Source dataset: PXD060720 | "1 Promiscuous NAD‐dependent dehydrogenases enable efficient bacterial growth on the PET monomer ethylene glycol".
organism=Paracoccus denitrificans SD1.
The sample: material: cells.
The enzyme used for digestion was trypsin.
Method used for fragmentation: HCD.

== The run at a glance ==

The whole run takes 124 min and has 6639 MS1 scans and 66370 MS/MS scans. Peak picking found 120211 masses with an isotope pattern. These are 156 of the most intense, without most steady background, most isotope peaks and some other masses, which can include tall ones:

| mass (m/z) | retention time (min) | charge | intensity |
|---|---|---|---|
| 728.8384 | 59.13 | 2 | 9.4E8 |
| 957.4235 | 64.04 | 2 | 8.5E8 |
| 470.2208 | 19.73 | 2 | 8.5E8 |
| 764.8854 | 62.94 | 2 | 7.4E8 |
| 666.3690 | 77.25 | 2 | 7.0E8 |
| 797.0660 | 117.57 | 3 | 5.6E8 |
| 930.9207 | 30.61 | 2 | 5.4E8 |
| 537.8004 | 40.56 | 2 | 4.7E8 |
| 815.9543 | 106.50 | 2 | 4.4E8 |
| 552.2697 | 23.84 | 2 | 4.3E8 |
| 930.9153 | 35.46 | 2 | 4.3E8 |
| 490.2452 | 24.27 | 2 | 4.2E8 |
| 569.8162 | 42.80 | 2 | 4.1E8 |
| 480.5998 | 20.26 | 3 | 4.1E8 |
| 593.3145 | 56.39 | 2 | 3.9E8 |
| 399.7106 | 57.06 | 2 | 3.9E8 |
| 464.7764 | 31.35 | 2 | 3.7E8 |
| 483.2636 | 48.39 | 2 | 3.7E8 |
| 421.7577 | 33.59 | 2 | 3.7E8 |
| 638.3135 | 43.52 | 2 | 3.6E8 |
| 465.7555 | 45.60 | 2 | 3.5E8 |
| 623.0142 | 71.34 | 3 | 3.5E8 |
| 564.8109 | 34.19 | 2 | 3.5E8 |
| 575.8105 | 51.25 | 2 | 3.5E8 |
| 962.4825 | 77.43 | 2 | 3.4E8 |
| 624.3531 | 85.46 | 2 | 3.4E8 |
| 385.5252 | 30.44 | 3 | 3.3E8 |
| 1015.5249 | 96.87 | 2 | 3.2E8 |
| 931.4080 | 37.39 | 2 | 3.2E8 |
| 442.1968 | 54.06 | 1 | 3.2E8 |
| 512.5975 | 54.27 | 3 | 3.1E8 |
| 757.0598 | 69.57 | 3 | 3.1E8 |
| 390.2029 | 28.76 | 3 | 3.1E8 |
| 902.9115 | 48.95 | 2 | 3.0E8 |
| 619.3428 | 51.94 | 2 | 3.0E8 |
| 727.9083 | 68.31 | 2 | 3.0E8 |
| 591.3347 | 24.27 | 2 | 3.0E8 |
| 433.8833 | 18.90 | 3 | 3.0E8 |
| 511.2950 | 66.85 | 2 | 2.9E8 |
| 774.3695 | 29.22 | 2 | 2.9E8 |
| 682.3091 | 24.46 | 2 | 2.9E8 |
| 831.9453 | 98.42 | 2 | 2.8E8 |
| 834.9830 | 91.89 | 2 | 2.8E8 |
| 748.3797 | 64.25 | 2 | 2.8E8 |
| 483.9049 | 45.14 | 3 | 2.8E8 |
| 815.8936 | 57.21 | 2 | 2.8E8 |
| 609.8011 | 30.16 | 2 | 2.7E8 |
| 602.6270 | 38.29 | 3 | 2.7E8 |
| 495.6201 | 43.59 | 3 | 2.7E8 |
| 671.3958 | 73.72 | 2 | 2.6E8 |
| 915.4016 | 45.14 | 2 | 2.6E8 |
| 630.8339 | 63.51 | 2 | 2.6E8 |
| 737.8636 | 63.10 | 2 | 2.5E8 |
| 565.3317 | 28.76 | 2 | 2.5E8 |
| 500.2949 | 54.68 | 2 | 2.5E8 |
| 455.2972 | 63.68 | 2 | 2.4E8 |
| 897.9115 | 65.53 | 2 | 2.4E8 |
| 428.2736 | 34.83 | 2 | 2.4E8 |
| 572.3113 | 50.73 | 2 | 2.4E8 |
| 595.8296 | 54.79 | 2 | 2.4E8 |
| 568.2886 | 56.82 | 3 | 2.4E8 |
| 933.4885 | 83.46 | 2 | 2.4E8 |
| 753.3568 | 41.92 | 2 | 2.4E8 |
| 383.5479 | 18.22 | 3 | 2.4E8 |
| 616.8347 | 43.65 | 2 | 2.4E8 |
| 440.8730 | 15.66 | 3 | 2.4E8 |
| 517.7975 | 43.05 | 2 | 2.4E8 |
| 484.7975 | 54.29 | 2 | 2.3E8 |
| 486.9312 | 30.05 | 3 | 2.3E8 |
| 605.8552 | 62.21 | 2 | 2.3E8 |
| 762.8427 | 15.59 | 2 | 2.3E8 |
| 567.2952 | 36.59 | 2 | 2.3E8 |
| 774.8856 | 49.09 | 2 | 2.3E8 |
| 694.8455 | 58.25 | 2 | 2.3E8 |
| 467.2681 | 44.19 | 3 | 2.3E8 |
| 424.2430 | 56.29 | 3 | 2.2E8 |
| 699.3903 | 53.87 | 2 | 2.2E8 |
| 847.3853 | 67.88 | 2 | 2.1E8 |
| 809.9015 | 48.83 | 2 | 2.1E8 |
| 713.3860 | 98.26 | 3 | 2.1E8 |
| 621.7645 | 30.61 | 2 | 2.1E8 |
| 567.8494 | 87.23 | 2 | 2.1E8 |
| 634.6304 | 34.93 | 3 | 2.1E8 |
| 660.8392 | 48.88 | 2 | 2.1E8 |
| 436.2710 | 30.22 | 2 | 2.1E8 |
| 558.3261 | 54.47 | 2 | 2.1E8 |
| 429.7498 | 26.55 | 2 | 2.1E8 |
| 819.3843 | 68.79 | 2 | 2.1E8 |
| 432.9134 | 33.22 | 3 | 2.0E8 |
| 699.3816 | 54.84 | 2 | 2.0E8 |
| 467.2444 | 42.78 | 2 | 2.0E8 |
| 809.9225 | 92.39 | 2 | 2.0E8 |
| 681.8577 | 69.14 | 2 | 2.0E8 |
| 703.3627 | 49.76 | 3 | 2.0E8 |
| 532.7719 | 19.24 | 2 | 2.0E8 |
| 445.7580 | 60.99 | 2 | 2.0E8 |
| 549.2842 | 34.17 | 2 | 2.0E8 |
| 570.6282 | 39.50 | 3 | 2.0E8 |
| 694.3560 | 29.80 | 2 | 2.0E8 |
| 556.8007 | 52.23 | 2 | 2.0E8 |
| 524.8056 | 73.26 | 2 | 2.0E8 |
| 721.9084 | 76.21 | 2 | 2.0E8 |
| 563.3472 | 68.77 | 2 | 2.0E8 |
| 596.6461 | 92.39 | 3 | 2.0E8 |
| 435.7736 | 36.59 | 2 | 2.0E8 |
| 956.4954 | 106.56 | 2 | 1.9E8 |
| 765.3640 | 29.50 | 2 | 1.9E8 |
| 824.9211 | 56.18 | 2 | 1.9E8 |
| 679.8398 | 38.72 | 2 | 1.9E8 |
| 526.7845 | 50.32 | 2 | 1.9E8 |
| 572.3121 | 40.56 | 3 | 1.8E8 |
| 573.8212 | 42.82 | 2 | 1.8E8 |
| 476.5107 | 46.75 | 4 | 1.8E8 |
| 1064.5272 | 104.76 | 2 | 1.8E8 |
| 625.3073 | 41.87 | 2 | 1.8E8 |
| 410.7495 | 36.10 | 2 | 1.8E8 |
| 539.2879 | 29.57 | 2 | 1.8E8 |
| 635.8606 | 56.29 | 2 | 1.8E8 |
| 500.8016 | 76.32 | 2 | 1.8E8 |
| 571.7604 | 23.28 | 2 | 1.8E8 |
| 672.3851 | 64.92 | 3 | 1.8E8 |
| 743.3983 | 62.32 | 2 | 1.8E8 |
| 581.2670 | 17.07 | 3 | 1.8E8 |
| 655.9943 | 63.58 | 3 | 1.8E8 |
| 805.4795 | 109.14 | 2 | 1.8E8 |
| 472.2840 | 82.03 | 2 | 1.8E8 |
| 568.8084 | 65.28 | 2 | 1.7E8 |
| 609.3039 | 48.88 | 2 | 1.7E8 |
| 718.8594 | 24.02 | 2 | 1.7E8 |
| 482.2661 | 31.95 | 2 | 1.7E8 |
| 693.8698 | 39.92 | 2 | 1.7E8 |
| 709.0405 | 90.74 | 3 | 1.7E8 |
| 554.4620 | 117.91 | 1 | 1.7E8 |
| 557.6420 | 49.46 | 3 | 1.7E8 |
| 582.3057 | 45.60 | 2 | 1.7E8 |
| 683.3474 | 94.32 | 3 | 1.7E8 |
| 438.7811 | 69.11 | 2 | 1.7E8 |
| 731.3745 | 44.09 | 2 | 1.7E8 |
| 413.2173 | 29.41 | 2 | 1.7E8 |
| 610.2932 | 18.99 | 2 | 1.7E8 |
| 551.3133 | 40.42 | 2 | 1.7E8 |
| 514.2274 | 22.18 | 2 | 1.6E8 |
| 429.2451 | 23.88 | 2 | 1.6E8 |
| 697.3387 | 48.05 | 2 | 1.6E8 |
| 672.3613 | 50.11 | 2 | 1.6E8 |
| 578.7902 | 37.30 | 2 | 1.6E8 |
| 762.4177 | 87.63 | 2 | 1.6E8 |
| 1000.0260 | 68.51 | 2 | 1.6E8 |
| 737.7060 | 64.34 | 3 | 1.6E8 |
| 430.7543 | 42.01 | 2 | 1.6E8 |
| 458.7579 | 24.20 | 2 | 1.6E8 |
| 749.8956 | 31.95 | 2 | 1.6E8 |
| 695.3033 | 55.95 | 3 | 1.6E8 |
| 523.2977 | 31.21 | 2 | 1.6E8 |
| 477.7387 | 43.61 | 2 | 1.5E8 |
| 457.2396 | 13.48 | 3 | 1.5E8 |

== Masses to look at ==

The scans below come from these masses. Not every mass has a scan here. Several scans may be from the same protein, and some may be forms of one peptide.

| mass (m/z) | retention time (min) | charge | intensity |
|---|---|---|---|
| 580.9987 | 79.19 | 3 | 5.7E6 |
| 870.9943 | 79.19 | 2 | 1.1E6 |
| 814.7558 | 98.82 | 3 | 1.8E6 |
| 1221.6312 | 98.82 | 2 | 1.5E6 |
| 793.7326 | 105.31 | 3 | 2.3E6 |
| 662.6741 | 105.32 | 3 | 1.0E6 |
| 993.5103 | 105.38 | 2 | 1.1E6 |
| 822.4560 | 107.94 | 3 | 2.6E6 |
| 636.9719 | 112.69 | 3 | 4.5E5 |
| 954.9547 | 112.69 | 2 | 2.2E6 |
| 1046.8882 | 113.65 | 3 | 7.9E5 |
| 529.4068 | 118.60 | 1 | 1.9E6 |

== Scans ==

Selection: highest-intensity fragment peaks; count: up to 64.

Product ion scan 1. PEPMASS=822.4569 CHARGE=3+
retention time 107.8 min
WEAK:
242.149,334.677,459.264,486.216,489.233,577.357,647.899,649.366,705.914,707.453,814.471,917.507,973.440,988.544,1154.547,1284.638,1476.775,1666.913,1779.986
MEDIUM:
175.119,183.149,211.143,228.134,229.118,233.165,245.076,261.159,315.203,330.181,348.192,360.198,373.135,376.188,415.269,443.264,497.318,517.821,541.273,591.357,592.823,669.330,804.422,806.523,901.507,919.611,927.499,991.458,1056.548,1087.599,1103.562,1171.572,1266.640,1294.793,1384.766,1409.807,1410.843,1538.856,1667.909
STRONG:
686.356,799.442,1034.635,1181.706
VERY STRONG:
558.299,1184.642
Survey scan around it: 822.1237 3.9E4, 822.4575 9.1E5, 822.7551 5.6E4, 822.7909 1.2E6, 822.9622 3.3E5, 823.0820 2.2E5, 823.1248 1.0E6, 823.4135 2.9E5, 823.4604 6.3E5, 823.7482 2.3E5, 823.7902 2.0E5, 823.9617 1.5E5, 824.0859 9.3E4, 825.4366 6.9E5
Proposed peptides: {"LNIRPLVLDFIDEQLQPTGQR": "99%"}
Protein: Polyhydroxyalkanoate depolymerase, intracellular (Pden_0957, A1B0M4)
Ions assigned:
175.119 → y1
360.198 → y3
558.299 → y5
686.356 → y6
799.442 → y7
927.499 → y8
1056.548 → y9
1171.572 → y10
228.134 → b2
497.318 → b4
707.453 → b6
806.523 → b7
919.611 → b8
1034.635 → b9
517.821 → b9(2+)
1181.706 → b10
591.357 → b10(2+)
1294.793 → b11
647.899 → b11(2+)
1409.807 → b12
1538.856 → b13
1666.913 → b14
1779.986 → b15
541.273 → y5-NH3
669.330 → y6-NH3
334.677 → y6-H2O(2+)
1154.547 → y10-NH3
1266.640 → y11-H2O
183.149 → int. PL-CO
211.143 → int. PL
229.118 → int. LD
233.165 → int. FI-CO
242.149 → int. QL
245.076 → int. DE
261.159 → int. FI
373.135 → int. DEQ
376.188 → int. LDF
486.216 → int. IDEQ
1667.909 → b14 M+1
Probably mixed in: EKVDPYMQPLYDALNDFLPAK, 3+, precursor 823.08. Ions: y3 315.203, y7 804.422, y8 917.507, y9 988.544, b8 991.458, y13 1476.775

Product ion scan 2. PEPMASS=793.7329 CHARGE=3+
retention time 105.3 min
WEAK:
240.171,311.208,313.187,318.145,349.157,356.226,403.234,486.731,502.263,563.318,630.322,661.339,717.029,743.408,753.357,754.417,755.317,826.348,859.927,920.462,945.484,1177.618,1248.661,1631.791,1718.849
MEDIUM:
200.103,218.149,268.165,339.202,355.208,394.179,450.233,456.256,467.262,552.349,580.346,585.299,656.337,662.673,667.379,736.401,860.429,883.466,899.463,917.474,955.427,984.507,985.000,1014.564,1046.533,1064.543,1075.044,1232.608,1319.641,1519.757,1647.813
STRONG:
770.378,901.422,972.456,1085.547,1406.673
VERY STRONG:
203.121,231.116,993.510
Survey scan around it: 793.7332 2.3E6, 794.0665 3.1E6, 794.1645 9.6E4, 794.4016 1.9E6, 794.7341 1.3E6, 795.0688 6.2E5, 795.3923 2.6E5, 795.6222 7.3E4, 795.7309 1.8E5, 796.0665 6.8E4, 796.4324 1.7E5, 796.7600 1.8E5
Proposed peptides: {"MVYPGLAQLSSFIAMNAETHAK": "99%"}
Protein: Polyhydroxyalkanoate depolymerase, intracellular (Pden_0957, A1B0M4)
Ions assigned:
218.149 → y2
355.208 → y3
456.256 → y4
585.299 → y5
656.337 → y6
770.378 → y7
901.422 → y8
972.456 → y9
486.731 → y9(2+)
1085.547 → y10
1232.608 → y11
1319.641 → y12
1406.673 → y13
1519.757 → y14
1647.813 → y15
1718.849 → y16
859.927 → y16(2+)
993.510 → y19(2+)
662.673 → y19(3+)
1075.044 → y20(2+)
717.029 → y20(3+)
231.116 → b2
394.179 → b3
661.339 → b6
860.429 → b8
753.357 → y7-NH3
955.427 → y9-NH3
984.507 → y19-H2O(2+)
985.000 → y19-NH3(2+)
203.121 → a2
200.103 → int. AQ
268.165 → int. PGL
313.187 → int. LAQ
318.145 → int. YPG
339.202 → int. PGLA
467.262 → int. PGLAQ
580.346 → int. PGLAQL

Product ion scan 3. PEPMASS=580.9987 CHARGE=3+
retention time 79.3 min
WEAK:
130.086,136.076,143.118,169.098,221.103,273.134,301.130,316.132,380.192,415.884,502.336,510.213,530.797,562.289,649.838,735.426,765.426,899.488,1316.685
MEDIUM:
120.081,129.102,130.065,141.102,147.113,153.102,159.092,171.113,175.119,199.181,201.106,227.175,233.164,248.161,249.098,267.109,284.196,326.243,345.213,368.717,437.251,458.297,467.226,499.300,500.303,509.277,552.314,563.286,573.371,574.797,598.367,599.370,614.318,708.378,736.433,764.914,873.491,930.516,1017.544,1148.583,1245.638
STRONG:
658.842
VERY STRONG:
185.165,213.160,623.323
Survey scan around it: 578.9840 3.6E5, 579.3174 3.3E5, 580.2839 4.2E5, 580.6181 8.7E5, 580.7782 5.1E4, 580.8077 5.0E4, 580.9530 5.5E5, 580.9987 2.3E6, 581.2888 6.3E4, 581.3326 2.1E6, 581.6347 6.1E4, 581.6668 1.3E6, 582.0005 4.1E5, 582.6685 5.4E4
Proposed peptides: {"VLLVAPMSGHYATLLR": "99%"}
Protein: Polyhydroxyalkanoate depolymerase, intracellular (Pden_0957, A1B0M4)
Ions assigned:
175.119 → y1
502.336 → y4
573.371 → y5
736.433 → y6
368.717 → y6(2+)
873.491 → y7
437.251 → y7(2+)
930.516 → y8
1017.544 → y9
509.277 → y9(2+)
1148.583 → y10
574.797 → y10(2+)
1245.638 → y11
623.323 → y11(2+)
1316.685 → y12
658.842 → y12(2+)
708.378 → y13(2+)
764.914 → y14(2+)
213.160 → b2
326.243 → b3
614.318 → y11-H2O(2+)
649.838 → y12-H2O(2+)
185.165 → a2
141.102 → int. AP-CO
143.118 → int. VA-CO
169.098 → int. AP
171.113 → int. VA
199.181 → int. LL-CO
227.175 → int. LL
273.134 → int. HY-CO
284.196 → int. LVA
301.130 → int. HY
316.132 → int. PMS
510.213 → int. PMSGH
136.076 → imm Y

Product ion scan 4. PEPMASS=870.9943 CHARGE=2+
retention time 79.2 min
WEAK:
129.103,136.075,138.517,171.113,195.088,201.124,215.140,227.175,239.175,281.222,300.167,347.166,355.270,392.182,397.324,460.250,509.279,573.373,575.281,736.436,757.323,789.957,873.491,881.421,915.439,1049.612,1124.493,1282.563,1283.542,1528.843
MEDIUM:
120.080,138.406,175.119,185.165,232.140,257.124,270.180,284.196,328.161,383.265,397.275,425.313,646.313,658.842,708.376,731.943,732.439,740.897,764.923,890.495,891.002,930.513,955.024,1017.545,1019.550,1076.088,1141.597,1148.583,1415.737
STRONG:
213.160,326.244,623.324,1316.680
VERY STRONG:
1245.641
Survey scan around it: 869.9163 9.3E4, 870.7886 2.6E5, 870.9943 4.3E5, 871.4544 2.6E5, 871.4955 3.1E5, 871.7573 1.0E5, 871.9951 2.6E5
The same neutral mass as scan 3, at another charge and at about the same time. The peaks in common include that scan's y9(2+), y10, y11, y11(2+), y12, y12(2+), y13(2+) and y14(2+).
Proposed peptides: {"VLLVAPMSGHYATLLR": "99%"}
Protein: Polyhydroxyalkanoate depolymerase, intracellular (Pden_0957, A1B0M4)
Ions assigned:
175.119 → y1
573.373 → y5
736.436 → y6
873.491 → y7
930.513 → y8
1017.545 → y9
509.279 → y9(2+)
1148.583 → y10
1245.641 → y11
623.324 → y11(2+)
1316.680 → y12
658.842 → y12(2+)
1415.737 → y13
708.376 → y13(2+)
1528.843 → y14
764.923 → y14(2+)
213.160 → b2
326.244 → b3
425.313 → b4
185.165 → a2
171.113 → int. VA
195.088 → int. GH
215.140 → int. TL
227.175 → int. LL
284.196 → int. LVA
136.075 → imm Y

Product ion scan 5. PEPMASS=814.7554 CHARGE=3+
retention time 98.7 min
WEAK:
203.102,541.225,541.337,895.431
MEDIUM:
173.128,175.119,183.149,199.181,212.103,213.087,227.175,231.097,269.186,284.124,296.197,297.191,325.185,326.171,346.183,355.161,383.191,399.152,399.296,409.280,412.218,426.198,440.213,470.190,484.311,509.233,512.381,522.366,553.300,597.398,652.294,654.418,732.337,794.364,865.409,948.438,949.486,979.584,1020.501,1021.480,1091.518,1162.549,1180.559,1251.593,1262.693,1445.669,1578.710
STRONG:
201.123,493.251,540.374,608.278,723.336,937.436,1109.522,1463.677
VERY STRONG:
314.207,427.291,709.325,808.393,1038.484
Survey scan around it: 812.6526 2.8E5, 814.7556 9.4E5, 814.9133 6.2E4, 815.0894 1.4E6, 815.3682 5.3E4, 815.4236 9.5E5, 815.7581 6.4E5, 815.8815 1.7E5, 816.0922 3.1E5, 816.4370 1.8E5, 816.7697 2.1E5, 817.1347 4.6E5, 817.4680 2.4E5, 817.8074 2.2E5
Proposed peptides: {"SLILIGGPIDPDAAATEVTDFGNR": "99%"}
Protein: Polyhydroxyalkanoate depolymerase, intracellular (Pden_0957, A1B0M4)
Ions assigned:
175.119 → y1
346.183 → y3
493.251 → y4
608.278 → y5
709.325 → y6
808.393 → y7
937.436 → y8
1038.484 → y9
1109.522 → y10
1180.559 → y11
1251.593 → y12
1463.677 → y14
732.337 → y14(2+)
1578.710 → y15
201.123 → b2
314.207 → b3
427.291 → b4
540.374 → b5
597.398 → b6
654.418 → b7
979.584 → b10
1262.693 → b13
1091.518 → y10-H2O
1162.549 → y11-H2O
1445.669 → y14-H2O
723.336 → y14-H2O(2+)
296.197 → b3-H2O
409.280 → b4-H2O
522.366 → b5-H2O
173.128 → a2
399.296 → a4
512.381 → a5
199.181 → int. LI-CO
203.102 → int. TE-CO
212.103 → int. GGP
213.087 → int. DP
227.175 → int. LI
231.097 → int. TE
284.124 → int. PDA
325.185 → int. IGGP
326.171 → int. PID
355.161 → int. PDAA
383.191 → int. GPID
399.152 → int. DPDA
426.198 → int. PDAAA

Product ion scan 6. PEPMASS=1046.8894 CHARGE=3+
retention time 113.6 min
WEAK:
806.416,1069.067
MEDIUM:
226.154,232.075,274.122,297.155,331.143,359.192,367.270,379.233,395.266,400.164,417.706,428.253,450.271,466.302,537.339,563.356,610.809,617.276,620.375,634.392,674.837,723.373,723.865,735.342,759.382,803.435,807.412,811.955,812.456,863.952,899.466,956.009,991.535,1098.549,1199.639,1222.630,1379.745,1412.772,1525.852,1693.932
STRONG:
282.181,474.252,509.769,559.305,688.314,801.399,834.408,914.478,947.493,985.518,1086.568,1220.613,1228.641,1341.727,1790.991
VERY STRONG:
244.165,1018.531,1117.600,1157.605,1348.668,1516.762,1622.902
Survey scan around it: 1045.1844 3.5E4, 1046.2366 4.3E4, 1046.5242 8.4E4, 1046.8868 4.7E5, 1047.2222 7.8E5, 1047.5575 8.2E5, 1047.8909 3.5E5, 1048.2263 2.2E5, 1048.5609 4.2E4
Proposed peptides: {"HLGPDTNVIAVCQPAPLALAATALLAEEDPK": "90%"}
Protein: Polyhydroxyalkanoate depolymerase, intracellular (Pden_0957, A1B0M4)
Ions assigned:
244.165 → y2
359.192 → y3
617.276 → y5
688.314 → y6
801.399 → y7
914.478 → y8
985.518 → y9
1086.568 → y10
1157.605 → y11
1228.641 → y12
1341.727 → y13
1412.772 → y14
1525.852 → y15
1622.902 → y16
811.955 → y16(2+)
1693.932 → y17
1790.991 → y18
735.342 → b7
834.408 → b8
417.706 → b8(2+)
947.493 → b9
474.252 → b9(2+)
1018.531 → b10
509.769 → b10(2+)
1117.600 → b11
559.305 → b11(2+)
1220.613 → b12
610.809 → b12(2+)
1348.668 → b13
674.837 → b13(2+)
1516.762 → b15
807.412 → b16(2+)
863.952 → b17(2+)
899.466 → b18(2+)
956.009 → b19(2+)
991.535 → b20(2+)
226.154 → y2-H2O
803.435 → y16-NH3(2+)
1069.067 → b22-NH3(2+)
806.416 → a8
232.075 → int. CQ
274.122 → int. AVC
282.181 → int. APL
297.155 → int. QPA
331.143 → int. VCQ
379.233 → int. PAPL
395.266 → int. PLAL
400.164 → int. CQPA
428.253 → int. TNVI
450.271 → int. PAPLA
466.302 → int. PLALA
537.339 → int. PLALAA
563.356 → int. PAPLAL
812.456 → y16(2+) M+1

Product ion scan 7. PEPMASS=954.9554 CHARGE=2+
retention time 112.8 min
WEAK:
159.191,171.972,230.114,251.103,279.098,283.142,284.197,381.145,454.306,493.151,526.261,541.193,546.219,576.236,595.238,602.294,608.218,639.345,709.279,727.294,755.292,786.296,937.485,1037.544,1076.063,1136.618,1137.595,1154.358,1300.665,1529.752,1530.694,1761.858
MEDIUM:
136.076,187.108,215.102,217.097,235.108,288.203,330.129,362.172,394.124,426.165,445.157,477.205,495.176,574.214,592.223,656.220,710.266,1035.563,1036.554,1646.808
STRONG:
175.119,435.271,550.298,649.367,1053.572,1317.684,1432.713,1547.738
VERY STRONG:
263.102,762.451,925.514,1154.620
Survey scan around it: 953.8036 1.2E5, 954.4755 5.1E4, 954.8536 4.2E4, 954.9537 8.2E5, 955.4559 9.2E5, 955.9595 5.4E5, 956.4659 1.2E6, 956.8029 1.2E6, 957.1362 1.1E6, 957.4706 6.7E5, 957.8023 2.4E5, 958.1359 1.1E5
Proposed peptides: {"FDVDDYTQYLVDFIR": "99%"}
Protein: Polyhydroxyalkanoate depolymerase, intracellular (Pden_0957, A1B0M4)
Ions assigned:
175.119 → y1
288.203 → y2
435.271 → y3
550.298 → y4
649.367 → y5
762.451 → y6
925.514 → y7
1053.572 → y8
1154.620 → y9
1317.684 → y10
1432.713 → y11
1547.738 → y12
1646.808 → y13
263.102 → b2
362.172 → b3
592.223 → b5
755.292 → b6
1035.563 → y8-H2O
1036.554 → y8-NH3
1136.618 → y9-H2O
1137.595 → y9-NH3
1300.665 → y10-NH3
574.214 → b5-H2O
235.108 → a2
727.294 → a6
187.108 → int. DV-CO
215.102 → int. DV
230.114 → int. TQ
251.103 → int. DY-CO
279.098 → int. DY
330.129 → int. DVD
394.124 → int. DDY
445.157 → int. DVDD
136.076 → imm Y

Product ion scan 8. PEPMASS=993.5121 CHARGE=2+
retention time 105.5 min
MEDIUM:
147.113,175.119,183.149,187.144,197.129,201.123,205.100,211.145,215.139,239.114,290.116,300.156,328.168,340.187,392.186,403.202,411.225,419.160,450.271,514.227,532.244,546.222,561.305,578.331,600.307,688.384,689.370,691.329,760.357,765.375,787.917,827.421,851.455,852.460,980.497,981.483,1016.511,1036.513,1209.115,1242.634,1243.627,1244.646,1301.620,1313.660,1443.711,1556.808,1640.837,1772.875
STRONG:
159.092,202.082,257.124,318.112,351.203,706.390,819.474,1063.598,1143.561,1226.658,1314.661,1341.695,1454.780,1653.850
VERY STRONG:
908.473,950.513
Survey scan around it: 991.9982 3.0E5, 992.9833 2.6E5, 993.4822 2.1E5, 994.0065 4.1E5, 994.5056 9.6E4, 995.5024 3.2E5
Proposed peptides: {"ITMGELDYLMIQQVGFK": "90%"}
Protein: Polyhydroxyalkanoate depolymerase, intracellular (Pden_0957, A1B0M4)
Ions assigned:
147.113 → y1
351.203 → y3
450.271 → y4
578.331 → y5
706.390 → y6
819.474 → y7
950.513 → y8
1063.598 → y9
1226.658 → y10
1341.695 → y11
1454.780 → y12
1640.837 → y14
215.139 → b2
403.202 → b4
532.244 → b5
760.357 → b7
1036.513 → b9
561.305 → y5-NH3
689.370 → y6-NH3
197.129 → b2-H2O
328.168 → b3-H2O
187.144 → a2
257.124 → int. QQ
290.116 → int. TMG
300.156 → int. GEL
318.112 → int. MGE
419.160 → int. TMGE

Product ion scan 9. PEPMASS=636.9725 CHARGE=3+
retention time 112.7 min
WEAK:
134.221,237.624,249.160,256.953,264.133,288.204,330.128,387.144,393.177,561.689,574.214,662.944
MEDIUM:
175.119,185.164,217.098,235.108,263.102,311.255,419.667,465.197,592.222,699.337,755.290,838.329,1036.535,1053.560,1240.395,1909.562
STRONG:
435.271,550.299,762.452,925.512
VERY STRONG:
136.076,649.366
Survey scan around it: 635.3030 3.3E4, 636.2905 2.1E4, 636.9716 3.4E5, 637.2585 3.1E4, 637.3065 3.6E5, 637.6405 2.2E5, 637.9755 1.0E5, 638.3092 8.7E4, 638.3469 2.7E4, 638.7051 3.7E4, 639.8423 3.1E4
The same neutral mass as scan 7, in a different charge state and at about the same time. Shared peaks include scan 7's y1, y2, y3, y4, y5, y6, y7 and y8.
Proposed peptides: {"FDVDDYTQYLVDFIR": "99%"}
Protein: Polyhydroxyalkanoate depolymerase, intracellular (Pden_0957, A1B0M4)
Ions assigned:
175.119 → y1
288.204 → y2
435.271 → y3
550.299 → y4
649.366 → y5
762.452 → y6
925.512 → y7
1053.560 → y8
263.102 → b2
592.222 → b5
755.290 → b6
1036.535 → y8-NH3
574.214 → b5-H2O
838.329 → b7-H2O
235.108 → a2
330.128 → int. DVD
393.177 → int. YTQ
136.076 → imm Y

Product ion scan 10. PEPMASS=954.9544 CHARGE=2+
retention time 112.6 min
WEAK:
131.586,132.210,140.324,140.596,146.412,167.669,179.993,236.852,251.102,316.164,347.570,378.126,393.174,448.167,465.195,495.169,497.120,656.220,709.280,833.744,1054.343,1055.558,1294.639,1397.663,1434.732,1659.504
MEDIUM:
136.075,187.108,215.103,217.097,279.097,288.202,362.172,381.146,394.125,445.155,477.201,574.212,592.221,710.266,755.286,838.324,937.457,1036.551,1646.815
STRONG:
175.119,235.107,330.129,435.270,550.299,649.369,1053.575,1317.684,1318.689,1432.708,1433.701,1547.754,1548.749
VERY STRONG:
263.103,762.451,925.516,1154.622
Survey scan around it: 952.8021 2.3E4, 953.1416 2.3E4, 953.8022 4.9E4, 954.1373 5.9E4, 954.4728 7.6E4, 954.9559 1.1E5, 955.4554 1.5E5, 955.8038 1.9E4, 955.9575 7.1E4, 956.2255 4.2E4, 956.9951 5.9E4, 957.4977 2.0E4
Same neutral mass as scan 9, at another charge and at about the same time. Recurring here: scan 9's y1, y2, y3, y4, y5, y6, y7 and y8.
Proposed peptides: {"FDVDDYTQYLVDFIR": "99%"}
Protein: Polyhydroxyalkanoate depolymerase, intracellular (Pden_0957, A1B0M4)
Ions assigned:
175.119 → y1
288.202 → y2
435.270 → y3
550.299 → y4
649.369 → y5
762.451 → y6
925.516 → y7
1053.575 → y8
1154.622 → y9
1317.684 → y10
1432.708 → y11
1547.754 → y12
1646.815 → y13
263.103 → b2
362.172 → b3
477.201 → b4
592.221 → b5
755.286 → b6
1036.551 → y8-NH3
574.212 → b5-H2O
838.324 → b7-H2O
235.107 → a2
187.108 → int. DV-CO
215.103 → int. DV
251.102 → int. DY-CO
279.097 → int. DY
330.129 → int. DVD
393.174 → int. YTQ
394.125 → int. DDY
445.155 → int. DVDD
495.169 → int. DDYT
136.075 → imm Y
1318.689 → y10 M+1
1433.701 → y11 M+1
1548.749 → y12 M+1

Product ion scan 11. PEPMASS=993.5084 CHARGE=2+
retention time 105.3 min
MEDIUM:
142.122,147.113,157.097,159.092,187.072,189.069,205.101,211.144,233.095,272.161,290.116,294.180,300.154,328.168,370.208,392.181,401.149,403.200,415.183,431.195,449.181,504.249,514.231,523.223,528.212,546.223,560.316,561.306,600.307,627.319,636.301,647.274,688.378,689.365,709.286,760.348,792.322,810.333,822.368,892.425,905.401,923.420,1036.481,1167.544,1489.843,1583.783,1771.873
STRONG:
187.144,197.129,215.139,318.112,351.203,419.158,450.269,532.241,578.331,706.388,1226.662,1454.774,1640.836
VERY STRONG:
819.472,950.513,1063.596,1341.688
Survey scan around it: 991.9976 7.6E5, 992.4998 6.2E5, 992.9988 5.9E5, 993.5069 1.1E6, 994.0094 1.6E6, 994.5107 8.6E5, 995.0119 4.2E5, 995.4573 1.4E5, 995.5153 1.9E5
Same precursor as scan 8 and at about the same time. The peaks in common include scan 8's y6, y7, y8, y9, y10, y11, y12 and y14.
Proposed peptides: {"ITMGELDYLMIQQVGFK": "99%"}
Protein: Polyhydroxyalkanoate depolymerase, intracellular (Pden_0957, A1B0M4)
Ions assigned:
147.113 → y1
294.180 → y2
351.203 → y3
450.269 → y4
578.331 → y5
706.388 → y6
819.472 → y7
950.513 → y8
1063.596 → y9
1226.662 → y10
1341.688 → y11
1454.774 → y12
1640.836 → y14
1771.873 → y15
215.139 → b2
403.200 → b4
532.241 → b5
760.348 → b7
923.420 → b8
1167.544 → b10
561.306 → y5-NH3
689.365 → y6-NH3
197.129 → b2-H2O
328.168 → b3-H2O
514.231 → b5-H2O
627.319 → b6-H2O
905.401 → b8-H2O
187.144 → a2
504.249 → a5
157.097 → int. VG
187.072 → int. GE
189.069 → int. MG
205.101 → int. TM-CO
233.095 → int. TM
290.116 → int. TMG
300.154 → int. GEL
318.112 → int. MGE
370.208 → int. IQQ
392.181 → int. LDY
415.183 → int. GELD
419.158 → int. TMGE
431.195 → int. MGEL
523.223 → int. DYLM

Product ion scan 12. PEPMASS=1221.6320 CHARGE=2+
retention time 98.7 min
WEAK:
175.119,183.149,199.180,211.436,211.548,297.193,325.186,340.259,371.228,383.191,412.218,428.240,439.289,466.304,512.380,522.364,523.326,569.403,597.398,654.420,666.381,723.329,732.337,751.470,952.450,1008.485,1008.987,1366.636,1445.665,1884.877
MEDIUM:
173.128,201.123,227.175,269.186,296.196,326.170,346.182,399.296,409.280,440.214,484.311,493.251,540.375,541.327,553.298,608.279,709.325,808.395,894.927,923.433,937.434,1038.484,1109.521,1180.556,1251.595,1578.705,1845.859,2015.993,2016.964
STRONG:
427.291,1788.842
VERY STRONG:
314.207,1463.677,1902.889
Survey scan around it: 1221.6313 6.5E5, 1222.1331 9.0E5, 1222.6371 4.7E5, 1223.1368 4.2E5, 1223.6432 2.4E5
Same neutral mass as scan 5, at another charge and at about the same time. Shared peaks include scan 5's y8, y9, y10, y11, y12, y14, y14(2+) and y15.
Proposed peptides: {"SLILIGGPIDPDAAATEVTDFGNR": "99%"}
Protein: Polyhydroxyalkanoate depolymerase, intracellular (Pden_0957, A1B0M4)
Ions assigned:
175.119 → y1
346.182 → y3
493.251 → y4
608.279 → y5
709.325 → y6
808.395 → y7
937.434 → y8
1038.484 → y9
1109.521 → y10
1180.556 → y11
1251.595 → y12
1463.677 → y14
732.337 → y14(2+)
1578.705 → y15
1788.842 → y17
894.927 → y17(2+)
1845.859 → y18
923.433 → y18(2+)
1902.889 → y19
1008.485 → y20(2+)
201.123 → b2
314.207 → b3
427.291 → b4
540.375 → b5
597.398 → b6
654.420 → b7
751.470 → b8
1445.665 → y14-H2O
723.329 → y14-H2O(2+)
1884.877 → y19-H2O
296.196 → b3-H2O
409.280 → b4-H2O
522.364 → b5-H2O
173.128 → a2
399.296 → a4
512.380 → a5
569.403 → a6
199.180 → int. LI-CO
227.175 → int. LI
325.186 → int. IGGP
326.170 → int. PID
340.259 → int. LIL
383.191 → int. GPID
1008.987 → y20(2+) M+1

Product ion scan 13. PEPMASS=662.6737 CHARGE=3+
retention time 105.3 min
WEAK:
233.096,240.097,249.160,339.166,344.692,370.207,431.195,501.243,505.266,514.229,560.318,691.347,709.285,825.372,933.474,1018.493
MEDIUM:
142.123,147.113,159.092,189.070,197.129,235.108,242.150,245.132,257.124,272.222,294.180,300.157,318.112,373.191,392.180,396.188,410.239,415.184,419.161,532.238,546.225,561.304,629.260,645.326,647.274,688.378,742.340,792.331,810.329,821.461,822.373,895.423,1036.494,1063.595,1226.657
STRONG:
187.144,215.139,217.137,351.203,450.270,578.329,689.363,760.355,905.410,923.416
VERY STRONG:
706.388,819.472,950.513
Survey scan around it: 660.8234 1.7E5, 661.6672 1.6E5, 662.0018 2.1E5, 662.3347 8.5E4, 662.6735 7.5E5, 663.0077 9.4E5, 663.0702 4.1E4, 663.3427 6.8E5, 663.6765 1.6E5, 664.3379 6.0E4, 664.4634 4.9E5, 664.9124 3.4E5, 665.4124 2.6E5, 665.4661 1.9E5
Same neutral mass as scan 11, in a different charge state and at about the same time. Shared peaks include that scan's y3, y4, y5, y6, y7, y8, y9 and y10.
Proposed peptides: {"ITMGELDYLMIQQVGFK": "99%"}
Protein: Polyhydroxyalkanoate depolymerase, intracellular (Pden_0957, A1B0M4)
Ions assigned:
147.113 → y1
294.180 → y2
351.203 → y3
450.270 → y4
578.329 → y5
706.388 → y6
819.472 → y7
410.239 → y7(2+)
950.513 → y8
1063.595 → y9
1226.657 → y10
215.139 → b2
532.238 → b5
645.326 → b6
760.355 → b7
923.416 → b8
1036.494 → b9
561.304 → y5-NH3
689.363 → y6-NH3
197.129 → b2-H2O
514.229 → b5-H2O
742.340 → b7-H2O
905.410 → b8-H2O
1018.493 → b9-H2O
187.144 → a2
895.423 → a8
189.070 → int. MG
217.137 → int. LM-CO
233.096 → int. TM
242.150 → int. IQ
245.132 → int. LM
257.124 → int. QQ
300.157 → int. GEL
318.112 → int. MGE
370.207 → int. IQQ
373.191 → int. MIQ
392.180 → int. LDY
415.184 → int. GELD
419.161 → int. TMGE
431.195 → int. MGEL
505.266 → int. LDYL

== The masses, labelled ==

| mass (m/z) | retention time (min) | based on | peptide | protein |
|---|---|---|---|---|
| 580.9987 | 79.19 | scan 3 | VLLVAPMSGHYATLLR | Polyhydroxyalkanoate depolymerase, intracellular (A1B0M4) |
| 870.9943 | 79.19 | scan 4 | VLLVAPMSGHYATLLR | Polyhydroxyalkanoate depolymerase, intracellular (A1B0M4) |
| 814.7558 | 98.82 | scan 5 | SLILIGGPIDPDAAATEVTDFGNR | Polyhydroxyalkanoate depolymerase, intracellular (A1B0M4) |
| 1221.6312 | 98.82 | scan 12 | SLILIGGPIDPDAAATEVTDFGNR | Polyhydroxyalkanoate depolymerase, intracellular (A1B0M4) |
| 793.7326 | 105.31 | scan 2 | MVYPGLAQLSSFIAMNAETHAK | Polyhydroxyalkanoate depolymerase, intracellular (A1B0M4) |
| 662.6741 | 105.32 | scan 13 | ITMGELDYLMIQQVGFK | Polyhydroxyalkanoate depolymerase, intracellular (A1B0M4) |
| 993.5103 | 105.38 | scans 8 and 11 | ITMGELDYLMIQQVGFK | Polyhydroxyalkanoate depolymerase, intracellular (A1B0M4) |
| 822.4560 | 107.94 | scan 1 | LNIRPLVLDFIDEQLQPTGQR | Polyhydroxyalkanoate depolymerase, intracellular (A1B0M4) |
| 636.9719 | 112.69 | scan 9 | FDVDDYTQYLVDFIR | Polyhydroxyalkanoate depolymerase, intracellular (A1B0M4) |
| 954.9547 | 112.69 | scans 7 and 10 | FDVDDYTQYLVDFIR | Polyhydroxyalkanoate depolymerase, intracellular (A1B0M4) |
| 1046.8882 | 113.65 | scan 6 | HLGPDTNVIAVCQPAPLALAATALLAEEDPK | Polyhydroxyalkanoate depolymerase, intracellular (A1B0M4) |
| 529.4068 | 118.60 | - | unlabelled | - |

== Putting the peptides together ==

- Scans 1, 2, 3, 4, 5, 6, 7, 8, 9, 10, 11, 12 and 13: 7 peptides of Polyhydroxyalkanoate depolymerase, intracellular (Pden_0957, A1B0M4). These scans cover residues 113-128, 158-203, 208-248, 255-276 and 401-421 of its 447 residues.